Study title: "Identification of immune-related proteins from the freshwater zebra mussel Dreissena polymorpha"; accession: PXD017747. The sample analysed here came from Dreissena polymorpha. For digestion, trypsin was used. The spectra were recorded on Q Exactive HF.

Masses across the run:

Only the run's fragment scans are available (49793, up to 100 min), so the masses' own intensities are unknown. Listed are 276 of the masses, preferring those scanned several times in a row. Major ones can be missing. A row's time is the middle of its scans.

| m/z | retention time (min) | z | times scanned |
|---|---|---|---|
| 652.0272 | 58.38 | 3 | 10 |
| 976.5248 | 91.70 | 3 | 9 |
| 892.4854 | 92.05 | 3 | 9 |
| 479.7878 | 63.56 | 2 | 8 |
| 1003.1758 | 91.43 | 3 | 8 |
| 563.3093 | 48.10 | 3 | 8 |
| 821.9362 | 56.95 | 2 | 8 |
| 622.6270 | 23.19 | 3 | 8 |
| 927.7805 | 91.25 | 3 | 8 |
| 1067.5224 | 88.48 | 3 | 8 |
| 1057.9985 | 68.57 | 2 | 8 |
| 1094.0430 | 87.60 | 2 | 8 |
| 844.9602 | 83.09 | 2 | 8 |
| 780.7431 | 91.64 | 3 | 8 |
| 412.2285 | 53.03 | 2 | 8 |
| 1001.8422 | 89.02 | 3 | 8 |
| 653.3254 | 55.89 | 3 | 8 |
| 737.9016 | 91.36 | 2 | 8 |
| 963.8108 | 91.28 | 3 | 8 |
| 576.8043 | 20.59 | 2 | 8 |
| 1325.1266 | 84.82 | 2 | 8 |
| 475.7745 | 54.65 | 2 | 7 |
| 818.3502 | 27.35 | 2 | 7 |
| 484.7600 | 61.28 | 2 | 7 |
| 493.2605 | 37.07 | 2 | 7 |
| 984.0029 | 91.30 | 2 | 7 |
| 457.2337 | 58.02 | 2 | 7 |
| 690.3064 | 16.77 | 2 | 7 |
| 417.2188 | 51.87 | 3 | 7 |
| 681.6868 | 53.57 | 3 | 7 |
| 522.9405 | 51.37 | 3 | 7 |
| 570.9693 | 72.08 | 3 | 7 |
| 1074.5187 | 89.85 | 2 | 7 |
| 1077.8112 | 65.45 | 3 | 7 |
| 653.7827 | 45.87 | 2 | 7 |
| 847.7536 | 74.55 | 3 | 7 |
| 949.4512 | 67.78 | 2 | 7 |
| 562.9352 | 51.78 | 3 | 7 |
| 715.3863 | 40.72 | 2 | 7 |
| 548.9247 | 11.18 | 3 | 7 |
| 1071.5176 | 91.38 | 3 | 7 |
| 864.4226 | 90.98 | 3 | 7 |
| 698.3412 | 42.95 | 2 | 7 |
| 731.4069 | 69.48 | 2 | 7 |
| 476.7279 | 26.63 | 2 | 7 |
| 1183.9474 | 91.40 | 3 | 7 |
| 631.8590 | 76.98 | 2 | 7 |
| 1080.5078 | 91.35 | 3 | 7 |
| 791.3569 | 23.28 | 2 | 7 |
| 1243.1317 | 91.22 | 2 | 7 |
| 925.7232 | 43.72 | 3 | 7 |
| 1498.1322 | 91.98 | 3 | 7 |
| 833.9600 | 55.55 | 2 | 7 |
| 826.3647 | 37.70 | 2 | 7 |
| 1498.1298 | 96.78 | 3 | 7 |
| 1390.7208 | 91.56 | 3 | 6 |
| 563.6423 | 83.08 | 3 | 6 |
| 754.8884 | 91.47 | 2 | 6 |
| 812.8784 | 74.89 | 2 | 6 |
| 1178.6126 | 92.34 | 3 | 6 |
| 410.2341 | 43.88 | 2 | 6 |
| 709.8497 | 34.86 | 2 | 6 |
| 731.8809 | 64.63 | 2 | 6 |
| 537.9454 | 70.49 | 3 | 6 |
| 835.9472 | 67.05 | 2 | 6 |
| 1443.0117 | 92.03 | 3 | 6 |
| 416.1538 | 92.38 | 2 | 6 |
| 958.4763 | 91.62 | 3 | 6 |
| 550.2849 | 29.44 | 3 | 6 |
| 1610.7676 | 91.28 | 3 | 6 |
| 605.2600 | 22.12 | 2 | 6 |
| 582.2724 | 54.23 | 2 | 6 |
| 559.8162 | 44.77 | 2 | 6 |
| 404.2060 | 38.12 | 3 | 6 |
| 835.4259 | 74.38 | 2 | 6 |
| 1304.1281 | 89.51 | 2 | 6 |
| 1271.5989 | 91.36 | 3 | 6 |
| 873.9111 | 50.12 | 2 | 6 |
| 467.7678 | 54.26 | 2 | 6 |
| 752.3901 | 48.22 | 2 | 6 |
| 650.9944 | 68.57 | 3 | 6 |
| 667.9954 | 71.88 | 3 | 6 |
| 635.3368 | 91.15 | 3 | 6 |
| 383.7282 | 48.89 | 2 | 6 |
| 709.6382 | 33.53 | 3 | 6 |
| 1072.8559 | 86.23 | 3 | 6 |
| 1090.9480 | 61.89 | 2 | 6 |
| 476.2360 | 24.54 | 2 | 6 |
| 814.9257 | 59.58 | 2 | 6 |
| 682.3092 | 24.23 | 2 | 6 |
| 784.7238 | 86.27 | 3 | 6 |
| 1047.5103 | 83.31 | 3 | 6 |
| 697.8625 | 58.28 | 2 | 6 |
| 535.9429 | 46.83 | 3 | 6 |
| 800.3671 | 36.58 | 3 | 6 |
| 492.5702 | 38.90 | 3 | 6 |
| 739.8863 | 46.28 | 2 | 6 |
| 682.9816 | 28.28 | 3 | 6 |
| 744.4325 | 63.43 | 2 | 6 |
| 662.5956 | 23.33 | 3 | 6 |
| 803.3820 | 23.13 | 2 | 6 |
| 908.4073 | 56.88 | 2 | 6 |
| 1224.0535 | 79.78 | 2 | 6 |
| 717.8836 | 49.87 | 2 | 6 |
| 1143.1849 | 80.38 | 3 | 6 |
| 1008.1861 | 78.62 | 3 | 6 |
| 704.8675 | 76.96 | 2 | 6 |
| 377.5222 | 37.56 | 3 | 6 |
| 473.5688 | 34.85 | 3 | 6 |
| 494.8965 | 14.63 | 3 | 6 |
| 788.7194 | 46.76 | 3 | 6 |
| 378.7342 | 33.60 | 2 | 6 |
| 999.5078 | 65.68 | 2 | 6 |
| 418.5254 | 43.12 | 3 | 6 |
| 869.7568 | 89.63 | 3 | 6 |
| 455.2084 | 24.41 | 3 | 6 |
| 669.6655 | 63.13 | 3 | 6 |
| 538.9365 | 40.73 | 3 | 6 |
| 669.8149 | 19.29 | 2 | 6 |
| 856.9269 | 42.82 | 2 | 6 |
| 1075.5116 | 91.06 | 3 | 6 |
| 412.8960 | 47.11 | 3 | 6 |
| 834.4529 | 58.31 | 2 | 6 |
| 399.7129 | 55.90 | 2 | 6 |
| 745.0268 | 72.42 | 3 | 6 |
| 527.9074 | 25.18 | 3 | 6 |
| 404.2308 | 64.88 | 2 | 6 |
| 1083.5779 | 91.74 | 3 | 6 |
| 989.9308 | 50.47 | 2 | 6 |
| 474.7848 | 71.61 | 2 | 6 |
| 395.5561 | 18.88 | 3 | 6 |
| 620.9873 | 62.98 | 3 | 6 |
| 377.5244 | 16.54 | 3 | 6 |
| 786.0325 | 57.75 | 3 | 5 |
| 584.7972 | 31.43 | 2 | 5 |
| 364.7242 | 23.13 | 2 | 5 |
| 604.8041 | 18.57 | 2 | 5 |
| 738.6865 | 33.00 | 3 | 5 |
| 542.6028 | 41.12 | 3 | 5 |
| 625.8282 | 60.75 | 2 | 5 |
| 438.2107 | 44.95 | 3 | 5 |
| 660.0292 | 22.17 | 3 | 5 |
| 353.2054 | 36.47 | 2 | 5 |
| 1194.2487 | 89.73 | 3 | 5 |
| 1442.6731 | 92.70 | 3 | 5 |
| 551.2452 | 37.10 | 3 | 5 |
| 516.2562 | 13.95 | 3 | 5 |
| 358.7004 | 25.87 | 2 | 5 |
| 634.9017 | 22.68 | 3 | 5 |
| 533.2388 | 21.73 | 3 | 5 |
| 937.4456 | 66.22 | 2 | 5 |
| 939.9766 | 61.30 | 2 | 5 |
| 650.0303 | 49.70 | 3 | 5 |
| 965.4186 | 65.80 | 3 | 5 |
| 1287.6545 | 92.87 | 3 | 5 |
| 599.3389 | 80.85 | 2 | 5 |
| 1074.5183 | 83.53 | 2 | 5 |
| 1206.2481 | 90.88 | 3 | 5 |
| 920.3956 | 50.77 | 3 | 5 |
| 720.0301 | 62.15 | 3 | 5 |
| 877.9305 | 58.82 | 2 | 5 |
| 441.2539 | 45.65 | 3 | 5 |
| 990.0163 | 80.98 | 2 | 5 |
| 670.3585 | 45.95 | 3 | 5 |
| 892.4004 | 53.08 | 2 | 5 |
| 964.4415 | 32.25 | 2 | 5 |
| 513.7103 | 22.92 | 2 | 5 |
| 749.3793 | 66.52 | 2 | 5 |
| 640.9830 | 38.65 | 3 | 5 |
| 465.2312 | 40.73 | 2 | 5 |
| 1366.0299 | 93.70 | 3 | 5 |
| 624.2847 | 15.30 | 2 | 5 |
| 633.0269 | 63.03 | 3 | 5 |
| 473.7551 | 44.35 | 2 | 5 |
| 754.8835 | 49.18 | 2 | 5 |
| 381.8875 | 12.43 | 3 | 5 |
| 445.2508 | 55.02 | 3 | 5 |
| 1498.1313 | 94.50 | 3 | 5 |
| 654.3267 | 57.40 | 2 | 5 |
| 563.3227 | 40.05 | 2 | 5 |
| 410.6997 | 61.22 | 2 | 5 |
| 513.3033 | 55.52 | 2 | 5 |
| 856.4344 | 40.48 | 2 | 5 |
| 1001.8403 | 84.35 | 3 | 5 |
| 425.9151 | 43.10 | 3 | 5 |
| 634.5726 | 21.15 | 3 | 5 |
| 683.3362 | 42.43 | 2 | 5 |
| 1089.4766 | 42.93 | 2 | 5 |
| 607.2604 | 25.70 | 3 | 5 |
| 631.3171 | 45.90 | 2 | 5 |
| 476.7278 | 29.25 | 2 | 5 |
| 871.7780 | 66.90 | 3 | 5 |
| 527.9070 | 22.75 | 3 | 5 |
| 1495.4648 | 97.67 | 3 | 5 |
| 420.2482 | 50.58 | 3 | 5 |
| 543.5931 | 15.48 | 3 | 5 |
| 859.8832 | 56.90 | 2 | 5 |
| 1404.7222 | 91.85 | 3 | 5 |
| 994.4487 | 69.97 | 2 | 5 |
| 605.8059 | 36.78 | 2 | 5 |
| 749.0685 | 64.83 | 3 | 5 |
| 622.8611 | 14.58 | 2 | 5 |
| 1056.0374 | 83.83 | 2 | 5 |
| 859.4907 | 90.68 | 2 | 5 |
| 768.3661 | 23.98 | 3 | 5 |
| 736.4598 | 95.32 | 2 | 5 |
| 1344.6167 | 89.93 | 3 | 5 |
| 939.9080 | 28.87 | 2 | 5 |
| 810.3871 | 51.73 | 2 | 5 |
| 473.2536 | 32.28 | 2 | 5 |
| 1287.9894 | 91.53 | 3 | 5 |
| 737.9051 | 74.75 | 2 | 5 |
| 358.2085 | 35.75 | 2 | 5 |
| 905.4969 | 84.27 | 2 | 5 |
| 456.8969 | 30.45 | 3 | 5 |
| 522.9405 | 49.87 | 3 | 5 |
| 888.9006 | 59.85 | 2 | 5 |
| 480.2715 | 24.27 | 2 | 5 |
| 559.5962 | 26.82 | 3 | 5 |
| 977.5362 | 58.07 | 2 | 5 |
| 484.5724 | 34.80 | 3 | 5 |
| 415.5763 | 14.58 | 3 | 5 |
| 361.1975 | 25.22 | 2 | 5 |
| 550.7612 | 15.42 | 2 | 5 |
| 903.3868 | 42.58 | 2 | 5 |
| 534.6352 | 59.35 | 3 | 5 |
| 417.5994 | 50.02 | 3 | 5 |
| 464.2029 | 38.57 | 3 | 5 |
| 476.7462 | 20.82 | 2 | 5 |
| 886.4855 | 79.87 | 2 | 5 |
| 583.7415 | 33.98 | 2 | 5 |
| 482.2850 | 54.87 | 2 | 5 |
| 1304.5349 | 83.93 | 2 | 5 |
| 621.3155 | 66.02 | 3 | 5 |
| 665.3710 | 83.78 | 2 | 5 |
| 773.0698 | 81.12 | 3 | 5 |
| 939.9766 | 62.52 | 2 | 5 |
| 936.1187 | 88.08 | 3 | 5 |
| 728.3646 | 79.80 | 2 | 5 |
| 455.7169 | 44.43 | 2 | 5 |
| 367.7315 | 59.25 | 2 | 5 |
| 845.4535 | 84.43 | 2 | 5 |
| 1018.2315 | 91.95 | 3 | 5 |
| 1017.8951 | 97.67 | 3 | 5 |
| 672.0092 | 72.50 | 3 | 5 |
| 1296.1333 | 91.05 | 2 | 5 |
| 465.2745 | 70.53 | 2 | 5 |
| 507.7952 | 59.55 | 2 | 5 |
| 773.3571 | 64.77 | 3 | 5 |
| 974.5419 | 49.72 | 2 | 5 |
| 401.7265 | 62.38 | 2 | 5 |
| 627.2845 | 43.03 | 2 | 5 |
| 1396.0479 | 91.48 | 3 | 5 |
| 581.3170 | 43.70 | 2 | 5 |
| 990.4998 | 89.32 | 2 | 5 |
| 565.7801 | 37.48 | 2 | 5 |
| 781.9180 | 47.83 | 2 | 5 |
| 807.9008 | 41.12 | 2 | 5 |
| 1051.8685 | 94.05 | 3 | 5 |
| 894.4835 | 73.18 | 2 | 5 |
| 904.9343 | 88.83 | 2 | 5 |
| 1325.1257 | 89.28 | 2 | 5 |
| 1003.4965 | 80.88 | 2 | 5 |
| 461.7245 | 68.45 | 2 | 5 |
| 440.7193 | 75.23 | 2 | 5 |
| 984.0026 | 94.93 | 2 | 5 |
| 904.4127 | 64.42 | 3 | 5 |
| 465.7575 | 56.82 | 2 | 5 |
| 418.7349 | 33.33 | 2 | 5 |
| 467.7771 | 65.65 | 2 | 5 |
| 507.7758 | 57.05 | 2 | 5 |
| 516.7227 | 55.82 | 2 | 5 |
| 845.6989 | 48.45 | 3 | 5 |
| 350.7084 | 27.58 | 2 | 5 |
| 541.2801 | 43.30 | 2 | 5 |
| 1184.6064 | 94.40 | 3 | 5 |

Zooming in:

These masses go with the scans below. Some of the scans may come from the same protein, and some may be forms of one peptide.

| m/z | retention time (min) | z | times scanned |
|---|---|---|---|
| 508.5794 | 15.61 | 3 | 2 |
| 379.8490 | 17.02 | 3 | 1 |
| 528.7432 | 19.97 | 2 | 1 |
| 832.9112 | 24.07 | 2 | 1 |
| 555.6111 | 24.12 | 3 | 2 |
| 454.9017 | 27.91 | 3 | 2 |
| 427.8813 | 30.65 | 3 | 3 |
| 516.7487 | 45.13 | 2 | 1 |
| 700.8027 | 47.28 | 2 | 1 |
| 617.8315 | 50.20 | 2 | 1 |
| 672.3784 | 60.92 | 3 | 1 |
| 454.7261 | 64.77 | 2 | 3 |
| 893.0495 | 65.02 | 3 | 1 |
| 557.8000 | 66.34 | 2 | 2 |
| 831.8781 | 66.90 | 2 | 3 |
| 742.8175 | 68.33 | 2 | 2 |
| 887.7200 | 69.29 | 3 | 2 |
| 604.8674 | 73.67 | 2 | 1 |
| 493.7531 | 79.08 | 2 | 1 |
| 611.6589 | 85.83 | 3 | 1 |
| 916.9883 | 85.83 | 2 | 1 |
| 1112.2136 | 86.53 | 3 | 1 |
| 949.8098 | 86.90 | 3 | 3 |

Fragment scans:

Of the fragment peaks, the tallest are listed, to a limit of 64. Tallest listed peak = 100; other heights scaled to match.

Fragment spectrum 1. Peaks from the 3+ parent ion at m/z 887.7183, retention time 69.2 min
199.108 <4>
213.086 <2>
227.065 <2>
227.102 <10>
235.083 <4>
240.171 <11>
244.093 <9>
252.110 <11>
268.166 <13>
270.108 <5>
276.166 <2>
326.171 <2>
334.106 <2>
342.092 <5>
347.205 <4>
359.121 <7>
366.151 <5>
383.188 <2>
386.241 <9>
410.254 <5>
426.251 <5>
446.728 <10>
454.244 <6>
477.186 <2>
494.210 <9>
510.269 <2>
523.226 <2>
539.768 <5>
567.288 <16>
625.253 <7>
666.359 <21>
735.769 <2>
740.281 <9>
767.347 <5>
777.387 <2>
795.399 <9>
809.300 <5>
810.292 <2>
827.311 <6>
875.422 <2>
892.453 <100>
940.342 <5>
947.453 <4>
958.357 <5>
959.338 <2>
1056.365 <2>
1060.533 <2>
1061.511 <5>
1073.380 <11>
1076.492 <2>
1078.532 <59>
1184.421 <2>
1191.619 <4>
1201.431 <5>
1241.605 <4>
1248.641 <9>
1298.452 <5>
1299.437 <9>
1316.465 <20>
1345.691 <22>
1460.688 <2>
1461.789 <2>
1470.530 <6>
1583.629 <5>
Proposed peptide: NHNQMDSMDQDPGIWPEVGYATR
P(correct): 99%
From: Maltase (DPMN_083432, A0A9D3Y8W0)
Matched peaks:
* 276.166 = y2
* 347.205 = y3
* 510.269 = y4
* 567.288 = y5
* 666.359 = y6
* 795.399 = y7
* 892.453 = y8
* 446.728 = y8(2+)
* 1078.532 = y9
* 539.768 = y9(2+)
* 1191.619 = y10
* 1248.641 = y11
* 1345.691 = y12
* 252.110 = b2
* 366.151 = b3
* 494.210 = b4
* 625.253 = b5
* 740.281 = b6
* 827.311 = b7
* 958.357 = b8
* 1073.380 = b9
* 1201.431 = b10
* 1316.465 = b11
* 1470.530 = b13
* 735.769 = b13(2+)
* 1583.629 = b14
* 777.387 = y7-H2O
* 875.422 = y8-NH3
* 1060.533 = y9-H2O
* 1061.511 = y9-NH3
* 235.083 = b2-NH3
* 477.186 = b4-NH3
* 809.300 = b7-H2O
* 810.292 = b7-NH3
* 940.342 = b8-H2O
* 1056.365 = b9-NH3
* 1184.421 = b10-NH3
* 1298.452 = b11-H2O
* 1299.437 = b11-NH3
* 199.108 = int(PE-CO)
* 213.086 = int(DP)
* 227.102 = int(PE)
* 244.093 = int(DQ)
* 268.166 = int(PGI)
* 270.108 = int(DPG)
* 326.171 = int(PEV)
* 334.106 = int(MDS)
* 359.121 = int(DQD)
* 454.244 = int(PGIW)

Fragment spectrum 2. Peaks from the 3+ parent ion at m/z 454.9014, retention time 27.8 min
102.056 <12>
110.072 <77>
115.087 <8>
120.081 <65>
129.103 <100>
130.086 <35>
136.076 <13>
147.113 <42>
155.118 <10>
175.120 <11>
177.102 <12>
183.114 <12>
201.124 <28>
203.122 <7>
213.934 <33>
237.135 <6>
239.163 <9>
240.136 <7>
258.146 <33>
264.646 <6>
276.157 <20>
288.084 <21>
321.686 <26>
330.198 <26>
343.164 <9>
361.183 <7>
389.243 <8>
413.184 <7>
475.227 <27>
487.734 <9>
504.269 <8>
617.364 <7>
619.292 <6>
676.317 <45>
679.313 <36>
Proposed peptide: KKEGPFGDDLEK
P(correct): 99%
From: Maltase (DPMN_083432, A0A9D3Y8W0)
Matched peaks:
* 147.113 = y1
* 276.157 = y2
* 389.243 = y3
* 504.269 = y4
* 619.292 = y5
* 676.317 = y6
* 129.103 = b2(2+)
* 487.734 = b9(2+)
* 130.086 = y1-NH3
* 258.146 = y2-H2O
* 288.084 = int(GDD)
* 102.056 = imm. E
* 120.081 = imm. F

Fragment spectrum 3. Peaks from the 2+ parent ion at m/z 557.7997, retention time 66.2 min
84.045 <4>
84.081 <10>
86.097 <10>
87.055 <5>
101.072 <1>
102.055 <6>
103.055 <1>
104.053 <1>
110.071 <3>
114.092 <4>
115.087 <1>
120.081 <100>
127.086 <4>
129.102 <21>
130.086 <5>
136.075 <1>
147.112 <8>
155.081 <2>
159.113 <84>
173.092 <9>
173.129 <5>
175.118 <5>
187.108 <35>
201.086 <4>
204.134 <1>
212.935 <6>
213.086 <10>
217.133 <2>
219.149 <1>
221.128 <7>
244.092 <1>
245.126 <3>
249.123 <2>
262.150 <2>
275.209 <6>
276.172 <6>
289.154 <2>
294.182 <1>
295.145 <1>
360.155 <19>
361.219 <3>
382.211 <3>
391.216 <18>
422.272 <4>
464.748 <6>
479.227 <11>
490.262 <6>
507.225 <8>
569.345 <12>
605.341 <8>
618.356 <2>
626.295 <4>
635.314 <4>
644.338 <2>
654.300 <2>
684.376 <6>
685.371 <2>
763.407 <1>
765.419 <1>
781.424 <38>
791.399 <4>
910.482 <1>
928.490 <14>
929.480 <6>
Proposed peptide: SVFPDFFKK
P(correct): 99%
From: Maltase (DPMN_083432, A0A9D3Y8W0)
Matched peaks:
* 147.112 = y1
* 275.209 = y2
* 422.272 = y3
* 569.345 = y4
* 684.376 = y5
* 781.424 = y6
* 391.216 = y6(2+)
* 928.490 = y7
* 464.748 = y7(2+)
* 187.108 = b2
* 129.102 = y1-H2O
* 130.086 = y1-NH3
* 763.407 = y6-H2O
* 382.211 = y6-H2O(2+)
* 910.482 = y7-H2O
* 159.113 = a2
* 213.086 = int(PD)
* 217.133 = int(FP-CO)
* 245.126 = int(FP)
* 276.172 = int(FK)
* 295.145 = int(FF)
* 360.155 = int(FPD)
* 507.225 = int(FPDF)
* 635.314 = int(PDFFK)
* 84.081 = imm. K-NH3
* 120.081 = imm. F

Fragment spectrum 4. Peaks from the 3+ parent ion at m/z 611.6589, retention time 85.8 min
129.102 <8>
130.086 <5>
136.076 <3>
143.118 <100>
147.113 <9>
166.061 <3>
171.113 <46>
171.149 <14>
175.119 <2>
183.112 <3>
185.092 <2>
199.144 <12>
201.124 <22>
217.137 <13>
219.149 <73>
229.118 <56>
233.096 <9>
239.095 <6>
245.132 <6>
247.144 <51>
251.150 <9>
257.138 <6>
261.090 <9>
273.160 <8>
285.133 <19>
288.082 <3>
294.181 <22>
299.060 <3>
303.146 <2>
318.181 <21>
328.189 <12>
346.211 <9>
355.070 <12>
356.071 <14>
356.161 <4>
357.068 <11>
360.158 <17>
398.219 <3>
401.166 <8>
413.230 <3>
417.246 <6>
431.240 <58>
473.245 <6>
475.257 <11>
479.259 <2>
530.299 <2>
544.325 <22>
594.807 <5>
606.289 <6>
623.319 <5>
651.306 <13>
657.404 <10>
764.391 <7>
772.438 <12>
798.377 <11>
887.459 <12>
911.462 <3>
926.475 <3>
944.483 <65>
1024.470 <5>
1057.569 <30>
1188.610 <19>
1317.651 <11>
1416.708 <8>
Proposed peptide: AVFVVEMLGDDIIHFK
P(correct): 99%
From: Maltase (DPMN_083432, A0A9D3Y8W0)
Matched peaks:
* 147.113 = y1
* 294.181 = y2
* 431.240 = y3
* 544.325 = y4
* 657.404 = y5
* 772.438 = y6
* 887.459 = y7
* 944.483 = y8
* 1057.569 = y9
* 1188.610 = y10
* 594.807 = y10(2+)
* 1317.651 = y11
* 1416.708 = y12
* 171.113 = b2
* 318.181 = b3
* 417.246 = b4
* 129.102 = y1-H2O
* 130.086 = y1-NH3
* 413.230 = y3-H2O
* 926.475 = y8-H2O
* 143.118 = a2
* 171.149 = int(VV-CO)
* 199.144 = int(VV)
* 201.124 = int(VE-CO)
* 217.137 = int(ML-CO)
* 219.149 = int(VF-CO)
* 229.118 = int(VE)
* 233.096 = int(EM-CO)
* 245.132 = int(ML)
* 247.144 = int(VF)
* 251.150 = int(IH)
* 257.138 = int(HF-CO)
* 261.090 = int(EM)
* 285.133 = int(HF)
* 288.082 = int(GDD)
* 328.189 = int(VVE)
* 346.211 = int(VFV)
* 360.158 = int(VEM)
* 398.219 = int(IHF)
* 401.166 = int(LGDD)
* 473.245 = int(VEML)
* 475.257 = int(FVVE)
* 479.259 = int(DIIH)

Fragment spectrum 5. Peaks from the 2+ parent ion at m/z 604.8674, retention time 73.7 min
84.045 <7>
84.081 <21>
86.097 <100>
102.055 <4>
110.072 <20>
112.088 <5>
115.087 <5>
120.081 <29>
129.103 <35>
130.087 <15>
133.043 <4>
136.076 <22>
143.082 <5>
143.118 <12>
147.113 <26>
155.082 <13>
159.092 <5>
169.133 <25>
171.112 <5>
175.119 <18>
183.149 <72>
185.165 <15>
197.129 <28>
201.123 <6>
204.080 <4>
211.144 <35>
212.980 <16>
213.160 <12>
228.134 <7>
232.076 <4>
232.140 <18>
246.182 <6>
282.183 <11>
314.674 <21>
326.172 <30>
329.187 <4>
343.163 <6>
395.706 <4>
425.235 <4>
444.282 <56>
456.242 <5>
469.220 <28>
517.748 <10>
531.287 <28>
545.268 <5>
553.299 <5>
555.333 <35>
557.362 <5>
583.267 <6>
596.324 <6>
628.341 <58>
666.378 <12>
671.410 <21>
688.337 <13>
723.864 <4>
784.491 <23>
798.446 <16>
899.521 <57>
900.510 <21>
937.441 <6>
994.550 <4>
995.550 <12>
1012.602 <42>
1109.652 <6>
Proposed peptide: VPLDLNLPTVK
P(correct): 99%
From: Maltase (DPMN_083432, A0A9D3Y8W0)
Matched peaks:
* 147.113 = y1
* 246.182 = y2
* 444.282 = y4
* 557.362 = y5
* 671.410 = y6
* 784.491 = y7
* 899.521 = y8
* 1012.602 = y9
* 1109.652 = y10
* 555.333 = y10(2+)
* 197.129 = b2
* 425.235 = b4
* 129.103 = y1-H2O
* 130.087 = y1-NH3
* 169.133 = a2
* 326.172 = int(PLD)
* 343.163 = int(DLN)
* 456.242 = int(LDLN)
* 553.299 = int(PLDLN)
* 666.378 = int(PLDLNL)
* 84.081 = imm. K-NH3
* 86.097 = imm. L/I

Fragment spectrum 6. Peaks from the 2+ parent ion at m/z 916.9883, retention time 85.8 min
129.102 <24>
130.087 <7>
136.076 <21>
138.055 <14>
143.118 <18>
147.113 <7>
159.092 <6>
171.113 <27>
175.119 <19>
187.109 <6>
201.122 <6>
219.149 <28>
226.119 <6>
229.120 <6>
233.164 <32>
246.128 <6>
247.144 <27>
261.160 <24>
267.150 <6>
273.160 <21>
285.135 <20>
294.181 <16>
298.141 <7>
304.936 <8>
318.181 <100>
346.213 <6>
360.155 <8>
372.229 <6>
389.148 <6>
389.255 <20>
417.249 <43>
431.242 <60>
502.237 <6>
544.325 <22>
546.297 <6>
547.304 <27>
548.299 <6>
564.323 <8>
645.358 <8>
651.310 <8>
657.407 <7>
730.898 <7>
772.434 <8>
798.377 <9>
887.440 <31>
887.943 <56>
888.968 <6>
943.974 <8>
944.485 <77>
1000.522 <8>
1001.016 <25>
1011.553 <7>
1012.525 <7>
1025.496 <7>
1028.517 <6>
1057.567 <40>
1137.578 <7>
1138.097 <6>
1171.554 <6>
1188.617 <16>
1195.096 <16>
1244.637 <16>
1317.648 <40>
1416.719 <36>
The same neutral mass as scan 4, in a different charge state and at about the same time. The peaks in common include that scan's y4, y5, y6, y8, y9, y10, y11 and y12.
Proposed peptide: AVFVVEMLGDDIIHFK
P(correct): 99%
From: Maltase (DPMN_083432, A0A9D3Y8W0)
Matched peaks:
* 147.113 = y1
* 294.181 = y2
* 431.242 = y3
* 544.325 = y4
* 657.407 = y5
* 772.434 = y6
* 944.485 = y8
* 1057.567 = y9
* 1188.617 = y10
* 1317.648 = y11
* 1416.719 = y12
* 171.113 = b2
* 318.181 = b3
* 417.249 = b4
* 645.358 = b6
* 129.102 = y1-H2O
* 130.087 = y1-NH3
* 143.118 = a2
* 389.255 = a4
* 201.122 = int(VE-CO)
* 219.149 = int(VF-CO)
* 229.120 = int(VE)
* 247.144 = int(VF)
* 285.135 = int(HF)
* 346.213 = int(VFV)

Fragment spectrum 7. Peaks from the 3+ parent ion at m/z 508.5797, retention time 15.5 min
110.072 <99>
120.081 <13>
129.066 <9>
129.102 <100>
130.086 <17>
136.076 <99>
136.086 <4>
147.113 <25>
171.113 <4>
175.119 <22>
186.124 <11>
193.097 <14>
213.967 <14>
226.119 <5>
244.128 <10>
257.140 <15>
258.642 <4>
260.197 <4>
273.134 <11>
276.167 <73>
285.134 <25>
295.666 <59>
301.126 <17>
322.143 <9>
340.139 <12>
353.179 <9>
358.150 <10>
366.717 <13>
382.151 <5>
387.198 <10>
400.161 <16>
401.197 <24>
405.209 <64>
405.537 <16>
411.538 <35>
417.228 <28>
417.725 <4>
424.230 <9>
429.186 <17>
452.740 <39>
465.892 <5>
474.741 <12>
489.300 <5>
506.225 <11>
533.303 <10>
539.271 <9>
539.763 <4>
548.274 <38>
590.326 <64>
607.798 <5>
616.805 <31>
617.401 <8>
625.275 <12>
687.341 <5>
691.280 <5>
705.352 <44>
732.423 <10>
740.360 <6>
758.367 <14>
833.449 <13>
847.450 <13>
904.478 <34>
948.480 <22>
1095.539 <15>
Proposed peptide: AGYHFDKDGKETR
P(correct): 99%
From: Maltase (DPMN_083432, A0A9D3Y8W0)
Matched peaks:
* 175.119 = y1
* 276.167 = y2
* 405.209 = y3
* 533.303 = y4
* 590.326 = y5
* 295.666 = y5(2+)
* 705.352 = y6
* 353.179 = y6(2+)
* 833.449 = y7
* 417.228 = y7(2+)
* 948.480 = y8
* 474.741 = y8(2+)
* 1095.539 = y9
* 548.274 = y9(2+)
* 616.805 = y10(2+)
* 411.538 = y10(3+)
* 465.892 = y11(3+)
* 129.066 = b2
* 429.186 = b4
* 691.280 = b6
* 387.198 = y3-H2O
* 258.642 = y4-NH3(2+)
* 687.341 = y6-H2O
* 539.271 = y9-H2O(2+)
* 539.763 = y9-NH3(2+)
* 607.798 = y10-H2O(2+)
* 186.124 = int(GK)
* 244.128 = int(DK)
* 257.140 = int(HF-CO)
* 285.134 = int(HF)
* 358.150 = int(GYH)
* 400.161 = int(HFD)
* 506.225 = int(FDKD)
* 110.072 = imm. H
* 120.081 = imm. F
* 136.076 = imm. Y
Probable co-eluting peptide: LGDDKQTIK/2 at m/z 509.28, with y1 147.113, b2 171.113, y2 260.197, y4 489.300, y5 617.401, y6 732.423, b7 758.367, y7 847.450, y8 904.478

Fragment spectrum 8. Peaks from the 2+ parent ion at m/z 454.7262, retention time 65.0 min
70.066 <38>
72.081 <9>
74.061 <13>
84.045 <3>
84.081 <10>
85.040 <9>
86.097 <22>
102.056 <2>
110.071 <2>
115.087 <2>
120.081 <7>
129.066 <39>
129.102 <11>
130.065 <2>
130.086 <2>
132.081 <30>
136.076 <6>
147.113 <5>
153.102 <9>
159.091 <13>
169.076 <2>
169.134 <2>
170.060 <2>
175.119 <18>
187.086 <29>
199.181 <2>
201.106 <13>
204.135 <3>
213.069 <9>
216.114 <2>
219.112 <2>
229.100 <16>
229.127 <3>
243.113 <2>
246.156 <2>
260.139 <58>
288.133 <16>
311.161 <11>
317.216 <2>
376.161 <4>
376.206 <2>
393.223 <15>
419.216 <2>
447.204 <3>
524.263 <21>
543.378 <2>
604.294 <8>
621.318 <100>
Proposed peptide: TWPMFAR
P(correct): 98%
From: Maltase (DPMN_083432, A0A9D3Y8W0)
Matched peaks:
* 175.119 = y1
* 246.156 = y2
* 393.223 = y3
* 524.263 = y4
* 621.318 = y5
* 311.161 = y5(2+)
* 288.133 = b2
* 229.127 = y2-NH3
* 604.294 = y5-NH3
* 74.061 = a1
* 260.139 = a2
* 201.106 = int(PM-CO)
* 219.112 = int(FA)
* 229.100 = int(PM)
* 447.204 = int(PMFA)
* 70.066 = imm. P
* 120.081 = imm. F
* 159.091 = imm. W

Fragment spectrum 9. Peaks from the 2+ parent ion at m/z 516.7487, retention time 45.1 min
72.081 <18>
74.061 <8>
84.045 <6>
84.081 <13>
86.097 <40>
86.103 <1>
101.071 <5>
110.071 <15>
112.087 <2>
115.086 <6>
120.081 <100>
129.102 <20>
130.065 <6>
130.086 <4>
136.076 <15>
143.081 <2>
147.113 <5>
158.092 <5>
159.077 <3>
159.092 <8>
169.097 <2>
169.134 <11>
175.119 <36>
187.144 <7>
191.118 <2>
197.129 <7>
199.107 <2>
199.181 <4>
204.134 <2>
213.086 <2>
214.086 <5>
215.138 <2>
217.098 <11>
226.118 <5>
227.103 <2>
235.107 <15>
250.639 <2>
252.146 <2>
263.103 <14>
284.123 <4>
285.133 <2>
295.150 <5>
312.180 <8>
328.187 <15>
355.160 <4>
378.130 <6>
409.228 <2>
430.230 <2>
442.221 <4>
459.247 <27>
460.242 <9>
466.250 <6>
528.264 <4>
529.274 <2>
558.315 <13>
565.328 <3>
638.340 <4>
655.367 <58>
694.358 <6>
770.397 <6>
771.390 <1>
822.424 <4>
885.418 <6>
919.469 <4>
Proposed peptide: FDDPVFHR
P(correct): 99%
From: Maltase (DPMN_083432, A0A9D3Y8W0)
Matched peaks:
* 175.119 = y1
* 312.180 = y2
* 459.247 = y3
* 558.315 = y4
* 655.367 = y5
* 328.187 = y5(2+)
* 770.397 = y6
* 885.418 = y7
* 263.103 = b2
* 378.130 = b3
* 158.092 = y1-NH3
* 295.150 = y2-NH3
* 442.221 = y3-NH3
* 638.340 = y5-NH3
* 235.107 = a2
* 169.134 = int(PV-CO)
* 197.129 = int(PV)
* 213.086 = int(DP)
* 285.133 = int(FH)
* 72.081 = imm. V
* 110.071 = imm. H
* 112.087 = imm. R-NH3
* 120.081 = imm. F

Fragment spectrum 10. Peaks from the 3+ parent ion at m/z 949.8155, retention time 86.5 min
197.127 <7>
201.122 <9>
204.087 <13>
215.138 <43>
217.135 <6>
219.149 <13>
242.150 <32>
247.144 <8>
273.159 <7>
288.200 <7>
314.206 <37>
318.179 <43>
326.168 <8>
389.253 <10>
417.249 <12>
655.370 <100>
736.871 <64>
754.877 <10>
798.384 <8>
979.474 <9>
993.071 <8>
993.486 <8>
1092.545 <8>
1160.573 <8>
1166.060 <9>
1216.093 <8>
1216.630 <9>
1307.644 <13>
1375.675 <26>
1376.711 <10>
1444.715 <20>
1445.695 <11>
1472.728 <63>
Proposed peptide: AVFVVEMLGDDIIHFKFDDPVFHR isolated at M+1
P(correct): 90%
From: Maltase (DPMN_083432, A0A9D3Y8W0)
Matched peaks:
* 655.370 = y5
* 1160.573 = y9
* 1307.644 = y10
* 1444.715 = y11
* 979.474 = y16(2+)
* 1166.060 = y19(2+)
* 318.179 = b3
* 417.249 = b4
* 1092.545 = y18-H2O(2+)
* 389.253 = a4

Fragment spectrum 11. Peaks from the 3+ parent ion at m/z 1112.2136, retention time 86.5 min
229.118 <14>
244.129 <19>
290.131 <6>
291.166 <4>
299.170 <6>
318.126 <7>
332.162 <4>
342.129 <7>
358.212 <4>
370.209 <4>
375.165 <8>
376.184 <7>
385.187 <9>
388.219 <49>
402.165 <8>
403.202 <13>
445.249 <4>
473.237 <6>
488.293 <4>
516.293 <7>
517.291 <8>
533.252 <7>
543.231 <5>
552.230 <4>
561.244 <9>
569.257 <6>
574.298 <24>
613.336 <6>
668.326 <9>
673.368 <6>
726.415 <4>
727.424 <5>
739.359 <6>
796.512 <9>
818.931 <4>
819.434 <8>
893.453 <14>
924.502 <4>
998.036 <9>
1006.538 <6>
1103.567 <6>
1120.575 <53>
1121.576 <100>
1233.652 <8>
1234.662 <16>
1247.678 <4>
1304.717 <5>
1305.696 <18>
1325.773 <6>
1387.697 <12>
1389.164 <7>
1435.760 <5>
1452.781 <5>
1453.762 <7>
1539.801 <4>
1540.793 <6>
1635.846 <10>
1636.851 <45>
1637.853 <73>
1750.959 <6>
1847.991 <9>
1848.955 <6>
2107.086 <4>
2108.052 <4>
Proposed peptide: GSVMWPEDLNVAIEDKDSTGALLGYVWPSGK
P(correct): 90%
From: Maltase (DPMN_083432, A0A9D3Y8W0)
Matched peaks:
* 291.166 = y3
* 388.219 = y4
* 574.298 = y5
* 673.368 = y6
* 893.453 = y8
* 1006.538 = y9
* 1247.678 = y12
* 1435.760 = y14
* 2107.086 = y20
* 1103.567 = y21(2+)
* 1387.697 = y26(2+)
* 244.129 = b3
* 375.165 = b4
* 561.244 = b5
* 370.209 = y4-H2O
* 543.231 = b5-H2O
* 533.252 = a5
* 342.129 = int(PED)
* 569.257 = int(PEDLN)
* 668.326 = int(PEDLNV)

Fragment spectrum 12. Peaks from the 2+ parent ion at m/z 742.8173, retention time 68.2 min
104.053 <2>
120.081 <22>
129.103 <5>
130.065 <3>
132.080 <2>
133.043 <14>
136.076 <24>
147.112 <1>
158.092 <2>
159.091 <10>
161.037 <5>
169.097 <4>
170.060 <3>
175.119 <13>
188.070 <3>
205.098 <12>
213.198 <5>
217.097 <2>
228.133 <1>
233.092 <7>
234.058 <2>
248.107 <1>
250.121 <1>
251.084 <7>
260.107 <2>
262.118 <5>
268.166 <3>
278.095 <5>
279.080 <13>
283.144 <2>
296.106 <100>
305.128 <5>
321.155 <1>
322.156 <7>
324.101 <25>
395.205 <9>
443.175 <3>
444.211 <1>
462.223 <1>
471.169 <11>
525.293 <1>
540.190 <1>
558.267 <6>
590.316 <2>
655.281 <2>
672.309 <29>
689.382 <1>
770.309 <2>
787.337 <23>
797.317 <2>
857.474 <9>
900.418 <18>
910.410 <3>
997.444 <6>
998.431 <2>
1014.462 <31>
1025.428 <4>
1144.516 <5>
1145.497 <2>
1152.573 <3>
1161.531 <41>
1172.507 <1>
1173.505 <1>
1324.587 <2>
Proposed peptide: C[Carbamidomethyl]YFNLDNYGYR
P(correct): 99%
From: Maltase (DPMN_083432, A0A9D3Y8W0)
Matched peaks:
* 175.119 = y1
* 395.205 = y3
* 558.267 = y4
* 672.309 = y5
* 787.337 = y6
* 900.418 = y7
* 1014.462 = y8
* 1161.531 = y9
* 1324.587 = y10
* 324.101 = b2
* 471.169 = b3
* 158.092 = y1-NH3
* 321.155 = y2-NH3
* 655.281 = y5-NH3
* 770.309 = y6-NH3
* 997.444 = y8-NH3
* 133.043 = a1
* 296.106 = a2
* 443.175 = a3
* 228.133 = int(NL)
* 262.118 = int(FN)
* 120.081 = imm. F
* 136.076 = imm. Y

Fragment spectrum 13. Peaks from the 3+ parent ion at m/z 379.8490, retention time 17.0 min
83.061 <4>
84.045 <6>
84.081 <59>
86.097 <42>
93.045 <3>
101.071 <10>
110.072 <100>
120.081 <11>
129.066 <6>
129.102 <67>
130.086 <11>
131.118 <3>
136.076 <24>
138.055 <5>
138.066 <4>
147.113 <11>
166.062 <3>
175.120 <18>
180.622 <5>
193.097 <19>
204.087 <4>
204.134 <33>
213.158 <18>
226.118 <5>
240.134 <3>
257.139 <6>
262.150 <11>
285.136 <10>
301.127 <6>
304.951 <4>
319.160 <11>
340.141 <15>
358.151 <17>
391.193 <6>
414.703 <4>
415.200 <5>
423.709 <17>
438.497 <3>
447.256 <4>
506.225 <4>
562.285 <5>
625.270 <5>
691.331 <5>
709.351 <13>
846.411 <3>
Compared with scan 7, the neutral mass is about 386.19 Da lighter. Shared peaks include scan 7's b2. Shifted by that mass: scan 7's y4 to 147.113 (y1 here), y5 to 204.134 (y2 here), y6 to 319.160 (y3 here), y7 to 447.256 (y4 here), y8 to 562.285 (y5 here).
Proposed peptide: AGYHFDKDGK
P(correct): 99%
From: Maltase (DPMN_083432, A0A9D3Y8W0)
Matched peaks:
* 147.113 = y1
* 204.134 = y2
* 319.160 = y3
* 447.256 = y4
* 562.285 = y5
* 709.351 = y6
* 846.411 = y7
* 423.709 = y7(2+)
* 129.066 = b2
* 129.102 = y1-H2O
* 130.086 = y1-NH3
* 414.703 = y7-H2O(2+)
* 415.200 = y7-NH3(2+)
* 101.071 = a2
* 257.139 = int(HF-CO)
* 285.136 = int(HF)
* 301.127 = int(YH)
* 358.151 = int(GYH)
* 506.225 = int(FDKD)
* 84.081 = imm. K-NH3
* 110.072 = imm. H
* 120.081 = imm. F
* 136.076 = imm. Y

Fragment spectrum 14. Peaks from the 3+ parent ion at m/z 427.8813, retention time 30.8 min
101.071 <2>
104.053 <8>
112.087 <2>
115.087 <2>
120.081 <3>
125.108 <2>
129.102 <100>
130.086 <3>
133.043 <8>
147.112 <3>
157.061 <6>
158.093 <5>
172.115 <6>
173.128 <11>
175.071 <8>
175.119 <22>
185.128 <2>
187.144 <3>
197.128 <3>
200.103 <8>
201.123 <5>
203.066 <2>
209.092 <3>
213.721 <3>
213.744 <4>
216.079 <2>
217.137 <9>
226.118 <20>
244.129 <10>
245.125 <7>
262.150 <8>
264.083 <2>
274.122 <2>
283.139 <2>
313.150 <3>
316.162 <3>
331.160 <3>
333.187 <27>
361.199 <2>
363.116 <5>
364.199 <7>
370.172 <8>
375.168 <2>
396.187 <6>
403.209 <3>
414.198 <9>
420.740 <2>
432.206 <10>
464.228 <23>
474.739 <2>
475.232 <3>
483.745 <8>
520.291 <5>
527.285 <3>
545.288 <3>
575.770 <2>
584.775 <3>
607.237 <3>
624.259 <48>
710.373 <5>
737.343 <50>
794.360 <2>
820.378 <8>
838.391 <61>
Proposed peptide: LSDKTIC[Carbamidomethyl]MASR
P(correct): 99%
From: Maltase (DPMN_083432, A0A9D3Y8W0)
Matched peaks:
* 175.119 = y1
* 262.150 = y2
* 333.187 = y3
* 464.228 = y4
* 624.259 = y5
* 737.343 = y6
* 838.391 = y7
* 483.745 = y8(2+)
* 584.775 = y10(2+)
* 201.123 = b2
* 545.288 = b5
* 475.232 = b8(2+)
* 158.093 = y1-NH3
* 245.125 = y2-NH3
* 316.162 = y3-NH3
* 607.237 = y5-NH3
* 820.378 = y7-H2O
* 474.739 = y8-H2O(2+)
* 575.770 = y10-H2O(2+)
* 527.285 = b5-H2O
* 173.128 = a2
* 175.071 = int(SD-CO)
* 203.066 = int(SD)
* 244.129 = int(DK)
* 274.122 = int(IC[Carbamidomethyl])
* 313.150 = int(SDK-H2O)
* 331.160 = int(SDK)
* 363.116 = int(C[Carbamidomethyl]MA)
* 375.168 = int(TIC[Carbamidomethyl])
* 432.206 = int(SDKT)
* 104.053 = imm. M
* 112.087 = imm. R-NH3
* 133.043 = imm. C(cam)

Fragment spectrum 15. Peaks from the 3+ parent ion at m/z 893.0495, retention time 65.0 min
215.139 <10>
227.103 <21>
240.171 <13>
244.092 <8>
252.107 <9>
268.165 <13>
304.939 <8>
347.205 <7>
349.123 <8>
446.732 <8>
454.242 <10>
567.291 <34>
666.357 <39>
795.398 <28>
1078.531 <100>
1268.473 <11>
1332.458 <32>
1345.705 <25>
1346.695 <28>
Proposed peptide: NHNQMDSM[Oxidation]DQDPGIWPEVGYATR
P(correct): 50%
Lower-ranked matches: NHNQM[Oxidation]DSMDQDPGIWPEVGYATR [40%]
Localization is not certain.
From: Maltase (DPMN_083432, A0A9D3Y8W0)
Matched peaks (first sequence):
* 347.205 = y3
* 567.291 = y5
* 666.357 = y6
* 795.398 = y7
* 446.732 = y8(2+)
* 1078.531 = y9
* 1345.705 = y12
* 252.107 = b2
* 1332.458 = b11
* 349.123 = b3-NH3
* 227.103 = int(PE)
* 244.092 = int(DQ)
* 268.165 = int(PGI)
* 454.242 = int(PGIW)

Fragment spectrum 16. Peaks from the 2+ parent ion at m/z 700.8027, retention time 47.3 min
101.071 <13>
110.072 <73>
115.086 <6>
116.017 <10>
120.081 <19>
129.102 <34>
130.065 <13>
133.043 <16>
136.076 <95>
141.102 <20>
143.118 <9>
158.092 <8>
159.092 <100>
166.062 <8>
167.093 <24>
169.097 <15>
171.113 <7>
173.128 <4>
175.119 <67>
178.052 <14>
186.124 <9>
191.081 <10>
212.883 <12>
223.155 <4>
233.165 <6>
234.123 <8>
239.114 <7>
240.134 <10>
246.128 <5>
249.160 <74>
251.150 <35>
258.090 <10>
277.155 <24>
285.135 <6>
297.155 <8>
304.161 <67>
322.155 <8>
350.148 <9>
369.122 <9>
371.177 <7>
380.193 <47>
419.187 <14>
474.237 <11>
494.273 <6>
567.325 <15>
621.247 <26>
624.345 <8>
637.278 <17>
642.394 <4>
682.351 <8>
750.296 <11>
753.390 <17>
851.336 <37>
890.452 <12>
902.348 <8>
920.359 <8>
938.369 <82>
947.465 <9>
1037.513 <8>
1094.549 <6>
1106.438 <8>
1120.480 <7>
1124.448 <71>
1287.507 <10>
Proposed peptide: IYWSTESDDER
P(correct): 99%
From: Maltase (DPMN_083432, A0A9D3Y8W0)
Matched peaks:
* 175.119 = y1
* 304.161 = y2
* 419.187 = y3
* 621.247 = y5
* 750.296 = y6
* 851.336 = y7
* 938.369 = y8
* 1124.448 = y9
* 1287.507 = y10
* 277.155 = b2
* 158.092 = y1-NH3
* 920.359 = y8-H2O
* 1106.438 = y9-H2O
* 249.160 = a2
* 322.155 = int(YW-CO)
* 350.148 = int(YW)
* 136.076 = imm. Y
* 159.092 = imm. W

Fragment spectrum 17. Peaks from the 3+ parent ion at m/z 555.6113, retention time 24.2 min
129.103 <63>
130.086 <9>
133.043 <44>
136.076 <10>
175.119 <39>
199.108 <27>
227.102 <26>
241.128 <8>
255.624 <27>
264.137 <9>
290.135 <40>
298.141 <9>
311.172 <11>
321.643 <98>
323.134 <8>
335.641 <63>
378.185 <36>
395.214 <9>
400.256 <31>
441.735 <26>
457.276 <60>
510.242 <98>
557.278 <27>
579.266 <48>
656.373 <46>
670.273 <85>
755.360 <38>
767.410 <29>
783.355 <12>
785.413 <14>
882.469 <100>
Proposed peptide: TRHDC[Carbamidomethyl]IPEAQGPGVK
P(correct): 99%
From: Maltase (DPMN_083432, A0A9D3Y8W0)
Matched peaks:
* 400.256 = y4
* 457.276 = y5
* 656.373 = y7
* 785.413 = y8
* 882.469 = y9
* 441.735 = y9(2+)
* 395.214 = b3
* 510.242 = b4
* 255.624 = b4(2+)
* 670.273 = b5
* 335.641 = b5(2+)
* 783.355 = b6
* 129.103 = y1-H2O
* 130.086 = y1-NH3
* 767.410 = y8-H2O
* 241.128 = b2-NH3
* 378.185 = b3-NH3
* 755.360 = a6
* 199.108 = int(PE-CO)
* 227.102 = int(PE)
* 298.141 = int(PEA)
* 311.172 = int(GPGV)
* 133.043 = imm. C(cam)

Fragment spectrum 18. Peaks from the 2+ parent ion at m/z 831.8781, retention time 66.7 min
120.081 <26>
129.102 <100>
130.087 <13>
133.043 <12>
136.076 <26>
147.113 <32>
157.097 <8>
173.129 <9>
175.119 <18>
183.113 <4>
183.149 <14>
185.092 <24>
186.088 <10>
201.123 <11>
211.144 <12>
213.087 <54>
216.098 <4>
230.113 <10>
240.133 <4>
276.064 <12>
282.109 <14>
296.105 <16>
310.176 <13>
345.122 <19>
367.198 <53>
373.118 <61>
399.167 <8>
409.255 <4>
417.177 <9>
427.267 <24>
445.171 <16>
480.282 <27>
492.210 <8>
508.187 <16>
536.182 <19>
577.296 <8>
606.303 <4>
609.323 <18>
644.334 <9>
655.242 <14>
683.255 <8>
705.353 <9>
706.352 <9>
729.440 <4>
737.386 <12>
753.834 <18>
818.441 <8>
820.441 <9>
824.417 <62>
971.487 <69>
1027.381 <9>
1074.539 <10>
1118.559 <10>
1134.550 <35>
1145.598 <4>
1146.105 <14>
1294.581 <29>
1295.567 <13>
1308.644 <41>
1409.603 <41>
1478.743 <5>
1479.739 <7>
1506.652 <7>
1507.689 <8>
Proposed peptide: GVPDC[Carbamidomethyl]YFSQEIGYK
P(correct): 99%
From: Maltase (DPMN_083432, A0A9D3Y8W0)
Matched peaks:
* 147.113 = y1
* 310.176 = y2
* 367.198 = y3
* 480.282 = y4
* 609.323 = y5
* 737.386 = y6
* 824.417 = y7
* 971.487 = y8
* 1134.550 = y9
* 1294.581 = y10
* 1409.603 = y11
* 1506.652 = y12
* 753.834 = y12(2+)
* 157.097 = b2
* 130.087 = y1-NH3
* 129.102 = a2
* 185.092 = int(PD-CO)
* 213.087 = int(PD)
* 216.098 = int(SQ)
* 276.064 = int(DC[Carbamidomethyl])
* 373.118 = int(PDC[Carbamidomethyl])
* 492.210 = int(FSQE)
* 536.182 = int(PDC[Carbamidomethyl]Y)
* 683.255 = int(PDC[Carbamidomethyl]YF)
* 120.081 = imm. F
* 133.043 = imm. C(cam)
* 136.076 = imm. Y

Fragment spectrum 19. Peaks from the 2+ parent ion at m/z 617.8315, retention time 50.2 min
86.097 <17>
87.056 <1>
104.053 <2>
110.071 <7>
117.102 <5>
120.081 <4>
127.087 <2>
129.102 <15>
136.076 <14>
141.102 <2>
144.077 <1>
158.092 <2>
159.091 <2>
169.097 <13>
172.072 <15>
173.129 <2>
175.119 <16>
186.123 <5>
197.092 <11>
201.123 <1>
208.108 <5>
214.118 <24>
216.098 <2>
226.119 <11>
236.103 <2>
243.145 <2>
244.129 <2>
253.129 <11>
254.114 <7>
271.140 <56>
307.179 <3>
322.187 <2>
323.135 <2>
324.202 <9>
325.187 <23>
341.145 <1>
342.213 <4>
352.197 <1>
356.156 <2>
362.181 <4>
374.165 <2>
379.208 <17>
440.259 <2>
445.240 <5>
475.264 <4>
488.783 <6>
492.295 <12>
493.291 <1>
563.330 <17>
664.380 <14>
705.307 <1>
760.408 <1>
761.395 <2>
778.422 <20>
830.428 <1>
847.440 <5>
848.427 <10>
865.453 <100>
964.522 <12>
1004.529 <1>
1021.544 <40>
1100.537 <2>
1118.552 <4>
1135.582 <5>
Proposed peptide: VNGVSNTALGFR
P(correct): 99%
From: Maltase (DPMN_083432, A0A9D3Y8W0)
Matched peaks:
* 175.119 = y1
* 322.187 = y2
* 379.208 = y3
* 492.295 = y4
* 563.330 = y5
* 664.380 = y6
* 778.422 = y7
* 865.453 = y8
* 964.522 = y9
* 1021.544 = y10
* 1135.582 = y11
* 214.118 = b2
* 271.140 = b3
* 158.092 = y1-NH3
* 362.181 = y3-NH3
* 475.264 = y4-NH3
* 760.408 = y7-H2O
* 761.395 = y7-NH3
* 847.440 = y8-H2O
* 848.427 = y8-NH3
* 1118.552 = y11-NH3
* 197.092 = b2-NH3
* 253.129 = b3-H2O
* 254.114 = b3-NH3
* 352.197 = b4-H2O
* 186.123 = a2
* 243.145 = a3
* 144.077 = int(NG-CO)
* 172.072 = int(NG)
* 216.098 = int(NT)
* 226.119 = int(GVS-H2O)
* 244.129 = int(GVS)
* 374.165 = int(SNTA)
* 86.097 = imm. L/I
* 87.056 = imm. N
* 120.081 = imm. F

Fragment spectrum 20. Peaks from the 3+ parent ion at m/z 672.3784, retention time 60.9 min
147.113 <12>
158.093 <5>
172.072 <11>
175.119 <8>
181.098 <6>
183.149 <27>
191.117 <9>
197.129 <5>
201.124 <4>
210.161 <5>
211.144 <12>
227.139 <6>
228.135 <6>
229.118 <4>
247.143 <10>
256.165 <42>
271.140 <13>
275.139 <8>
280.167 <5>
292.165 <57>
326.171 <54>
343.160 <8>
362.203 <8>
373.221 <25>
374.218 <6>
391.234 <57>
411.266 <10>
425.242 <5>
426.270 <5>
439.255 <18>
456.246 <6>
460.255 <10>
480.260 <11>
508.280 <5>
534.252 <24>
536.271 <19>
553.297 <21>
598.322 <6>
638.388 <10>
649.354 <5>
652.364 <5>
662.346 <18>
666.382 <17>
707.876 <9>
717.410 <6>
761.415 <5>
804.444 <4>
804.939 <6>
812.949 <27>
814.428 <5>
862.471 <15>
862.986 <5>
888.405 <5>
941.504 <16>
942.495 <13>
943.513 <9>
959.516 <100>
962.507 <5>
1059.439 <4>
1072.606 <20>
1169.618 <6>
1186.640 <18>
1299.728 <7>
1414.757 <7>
Proposed peptide: YKVPLDLNLPTVKGDNTK
P(correct): 99%
From: Maltase (DPMN_083432, A0A9D3Y8W0)
Matched peaks:
* 147.113 = y1
* 362.203 = y3
* 534.252 = y5
* 662.346 = y6
* 761.415 = y7
* 862.471 = y8
* 959.516 = y9
* 480.260 = y9(2+)
* 1072.606 = y10
* 1186.640 = y11
* 1299.728 = y12
* 1414.757 = y13
* 707.876 = y13(2+)
* 812.949 = y15(2+)
* 292.165 = b2
* 391.234 = b3
* 941.504 = y9-H2O
* 942.495 = y9-NH3
* 1169.618 = y11-NH3
* 275.139 = b2-NH3
* 373.221 = b3-H2O
* 183.149 = int(PL-CO)
* 197.129 = int(VP)
* 201.124 = int(TV)
* 211.144 = int(PL)
* 228.135 = int(LN)
* 229.118 = int(LD)
* 326.171 = int(PLD)
* 343.160 = int(DLN)
* 425.242 = int(VPLD)
* 426.270 = int(PTVK)
* 439.255 = int(PLDL)
* 456.246 = int(LDLN)
* 553.297 = int(PLDLN)
* 598.322 = int(PTVKGD)
* 666.382 = int(PLDLNL)

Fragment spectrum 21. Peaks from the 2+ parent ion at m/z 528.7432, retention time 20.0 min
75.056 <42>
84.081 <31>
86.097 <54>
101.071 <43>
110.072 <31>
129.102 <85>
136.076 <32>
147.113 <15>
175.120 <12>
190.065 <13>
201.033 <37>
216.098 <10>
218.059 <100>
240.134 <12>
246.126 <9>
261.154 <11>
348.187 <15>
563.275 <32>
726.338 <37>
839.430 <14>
Proposed peptide: GC[Carbamidomethyl]IYSQSNK
P(correct): 99%
From: Maltase (DPMN_083432, A0A9D3Y8W0)
Matched peaks:
* 147.113 = y1
* 261.154 = y2
* 348.187 = y3
* 563.275 = y5
* 726.338 = y6
* 839.430 = y7
* 218.059 = b2
* 129.102 = y1-H2O
* 190.065 = a2
* 216.098 = int(SQ)
* 84.081 = imm. K-NH3
* 86.097 = imm. L/I
* 101.071 = imm. Q
* 136.076 = imm. Y

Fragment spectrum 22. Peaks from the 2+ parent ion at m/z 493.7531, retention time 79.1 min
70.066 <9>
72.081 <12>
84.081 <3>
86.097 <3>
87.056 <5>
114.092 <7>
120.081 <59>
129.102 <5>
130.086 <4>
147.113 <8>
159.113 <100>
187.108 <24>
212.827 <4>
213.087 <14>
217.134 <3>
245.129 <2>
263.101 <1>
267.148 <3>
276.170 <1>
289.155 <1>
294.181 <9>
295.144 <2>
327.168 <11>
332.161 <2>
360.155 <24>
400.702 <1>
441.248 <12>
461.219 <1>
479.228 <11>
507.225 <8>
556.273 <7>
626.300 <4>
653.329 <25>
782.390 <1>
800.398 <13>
Compared with scan 3, the neutral mass is about 128.09 Da lighter. The peaks in common include scan 3's b2 and y1. Shifted by that mass, divided by the ion's charge: that scan's y3 to 294.181 (y2 here), y4 to 441.248 (y3 here), y5 to 556.273 (y4 here), y6 to 653.329 (y5 here), y6(2+) to 327.168 (y5(2+) here).
Proposed peptide: SVFPDFFK
P(correct): 99%
From: Maltase (DPMN_083432, A0A9D3Y8W0)
Matched peaks:
* 147.113 = y1
* 294.181 = y2
* 441.248 = y3
* 556.273 = y4
* 653.329 = y5
* 327.168 = y5(2+)
* 800.398 = y6
* 400.702 = y6(2+)
* 187.108 = b2
* 129.102 = y1-H2O
* 130.086 = y1-NH3
* 276.170 = y2-H2O
* 782.390 = y6-H2O
* 159.113 = a2
* 213.087 = int(PD)
* 217.134 = int(FP-CO)
* 245.129 = int(FP)
* 263.101 = int(DF)
* 267.148 = int(FF-CO)
* 295.144 = int(FF)
* 360.155 = int(FPD)
* 507.225 = int(FPDF)
* 70.066 = imm. P
* 72.081 = imm. V
* 84.081 = imm. K-NH3
* 120.081 = imm. F

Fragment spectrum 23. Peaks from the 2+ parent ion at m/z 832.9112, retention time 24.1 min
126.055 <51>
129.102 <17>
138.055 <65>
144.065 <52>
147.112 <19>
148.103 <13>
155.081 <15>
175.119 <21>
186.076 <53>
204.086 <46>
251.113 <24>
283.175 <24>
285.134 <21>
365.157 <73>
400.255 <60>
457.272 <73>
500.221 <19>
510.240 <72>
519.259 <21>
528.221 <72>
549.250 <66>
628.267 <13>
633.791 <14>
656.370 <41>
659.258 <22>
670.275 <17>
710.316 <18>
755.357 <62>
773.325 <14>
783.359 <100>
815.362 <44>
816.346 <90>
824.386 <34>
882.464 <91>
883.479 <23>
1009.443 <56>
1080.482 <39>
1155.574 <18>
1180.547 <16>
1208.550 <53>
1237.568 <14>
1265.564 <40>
Same neutral mass as scan 17, at another charge and at about the same time. The peaks in common include scan 17's b4, b5, b6, y4, y5, y7 and y9.
Proposed peptide: TRHDC[Carbamidomethyl]IPEAQGPGVK
P(correct): 99%
From: Maltase (DPMN_083432, A0A9D3Y8W0)
Matched peaks:
* 147.112 = y1
* 400.255 = y4
* 457.272 = y5
* 656.370 = y7
* 882.464 = y9
* 1155.574 = y11
* 510.240 = b4
* 670.275 = b5
* 783.359 = b6
* 1009.443 = b8
* 1080.482 = b9
* 1208.550 = b10
* 1265.564 = b11
* 710.316 = b13(2+)
* 129.102 = y1-H2O
* 755.357 = a6
* 1180.547 = a10
* 1237.568 = a11
* 824.386 = p-NH3(2+)
* 155.081 = int(GP)

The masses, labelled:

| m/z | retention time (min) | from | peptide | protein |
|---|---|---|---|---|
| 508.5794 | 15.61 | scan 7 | AGYHFDKDGKETR | Maltase (A0A9D3Y8W0) |
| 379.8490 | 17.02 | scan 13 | AGYHFDKDGK | Maltase (A0A9D3Y8W0) |
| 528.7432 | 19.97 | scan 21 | GC[Carbamidomethyl]IYSQSNK | Maltase (A0A9D3Y8W0) |
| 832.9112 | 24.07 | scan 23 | TRHDC[Carbamidomethyl]IPEAQGPGVK | Maltase (A0A9D3Y8W0) |
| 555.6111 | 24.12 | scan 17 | TRHDC[Carbamidomethyl]IPEAQGPGVK | Maltase (A0A9D3Y8W0) |
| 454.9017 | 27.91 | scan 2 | KKEGPFGDDLEK | Maltase (A0A9D3Y8W0) |
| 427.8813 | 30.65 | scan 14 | LSDKTIC[Carbamidomethyl]MASR | Maltase (A0A9D3Y8W0) |
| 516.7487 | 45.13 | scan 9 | FDDPVFHR | Maltase (A0A9D3Y8W0) |
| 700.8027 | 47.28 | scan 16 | IYWSTESDDER | Maltase (A0A9D3Y8W0) |
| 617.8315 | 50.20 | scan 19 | VNGVSNTALGFR | Maltase (A0A9D3Y8W0) |
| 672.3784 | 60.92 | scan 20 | YKVPLDLNLPTVKGDNTK | Maltase (A0A9D3Y8W0) |
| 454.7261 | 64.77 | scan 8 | TWPMFAR | Maltase (A0A9D3Y8W0) |
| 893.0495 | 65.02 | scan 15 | NHNQMDSM[Oxidation]DQDPGIWPEVGYATR (site uncertain) | Maltase (A0A9D3Y8W0) |
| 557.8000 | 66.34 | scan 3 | SVFPDFFKK | Maltase (A0A9D3Y8W0) |
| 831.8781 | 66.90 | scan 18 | GVPDC[Carbamidomethyl]YFSQEIGYK | Maltase (A0A9D3Y8W0) |
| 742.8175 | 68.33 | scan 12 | C[Carbamidomethyl]YFNLDNYGYR | Maltase (A0A9D3Y8W0) |
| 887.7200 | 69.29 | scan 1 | NHNQMDSMDQDPGIWPEVGYATR | Maltase (A0A9D3Y8W0) |
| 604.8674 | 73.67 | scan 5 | VPLDLNLPTVK | Maltase (A0A9D3Y8W0) |
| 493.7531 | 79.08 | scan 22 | SVFPDFFK | Maltase (A0A9D3Y8W0) |
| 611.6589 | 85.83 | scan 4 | AVFVVEMLGDDIIHFK | Maltase (A0A9D3Y8W0) |
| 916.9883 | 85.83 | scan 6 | AVFVVEMLGDDIIHFK | Maltase (A0A9D3Y8W0) |
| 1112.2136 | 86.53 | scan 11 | GSVMWPEDLNVAIEDKDSTGALLGYVWPSGK | Maltase (A0A9D3Y8W0) |
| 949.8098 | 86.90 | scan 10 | AVFVVEMLGDDIIHFKFDDPVFHR isolated at M+1 | Maltase (A0A9D3Y8W0) |

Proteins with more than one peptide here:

- Scans 1, 2, 3, 4, 5, 6, 7, 8, 9, 10, 11, 12, 13, 14, 15, 16, 17, 18, 19, 20, 21, 22 and 23: 20 peptides of Maltase (DPMN_083432, A0A9D3Y8W0). These scans cover residues 147-155, 157-182, 188-241, 310-316, 504-543, 612-635, 749-771, 1007-1032 and 1055-1065 of its 2752 residues.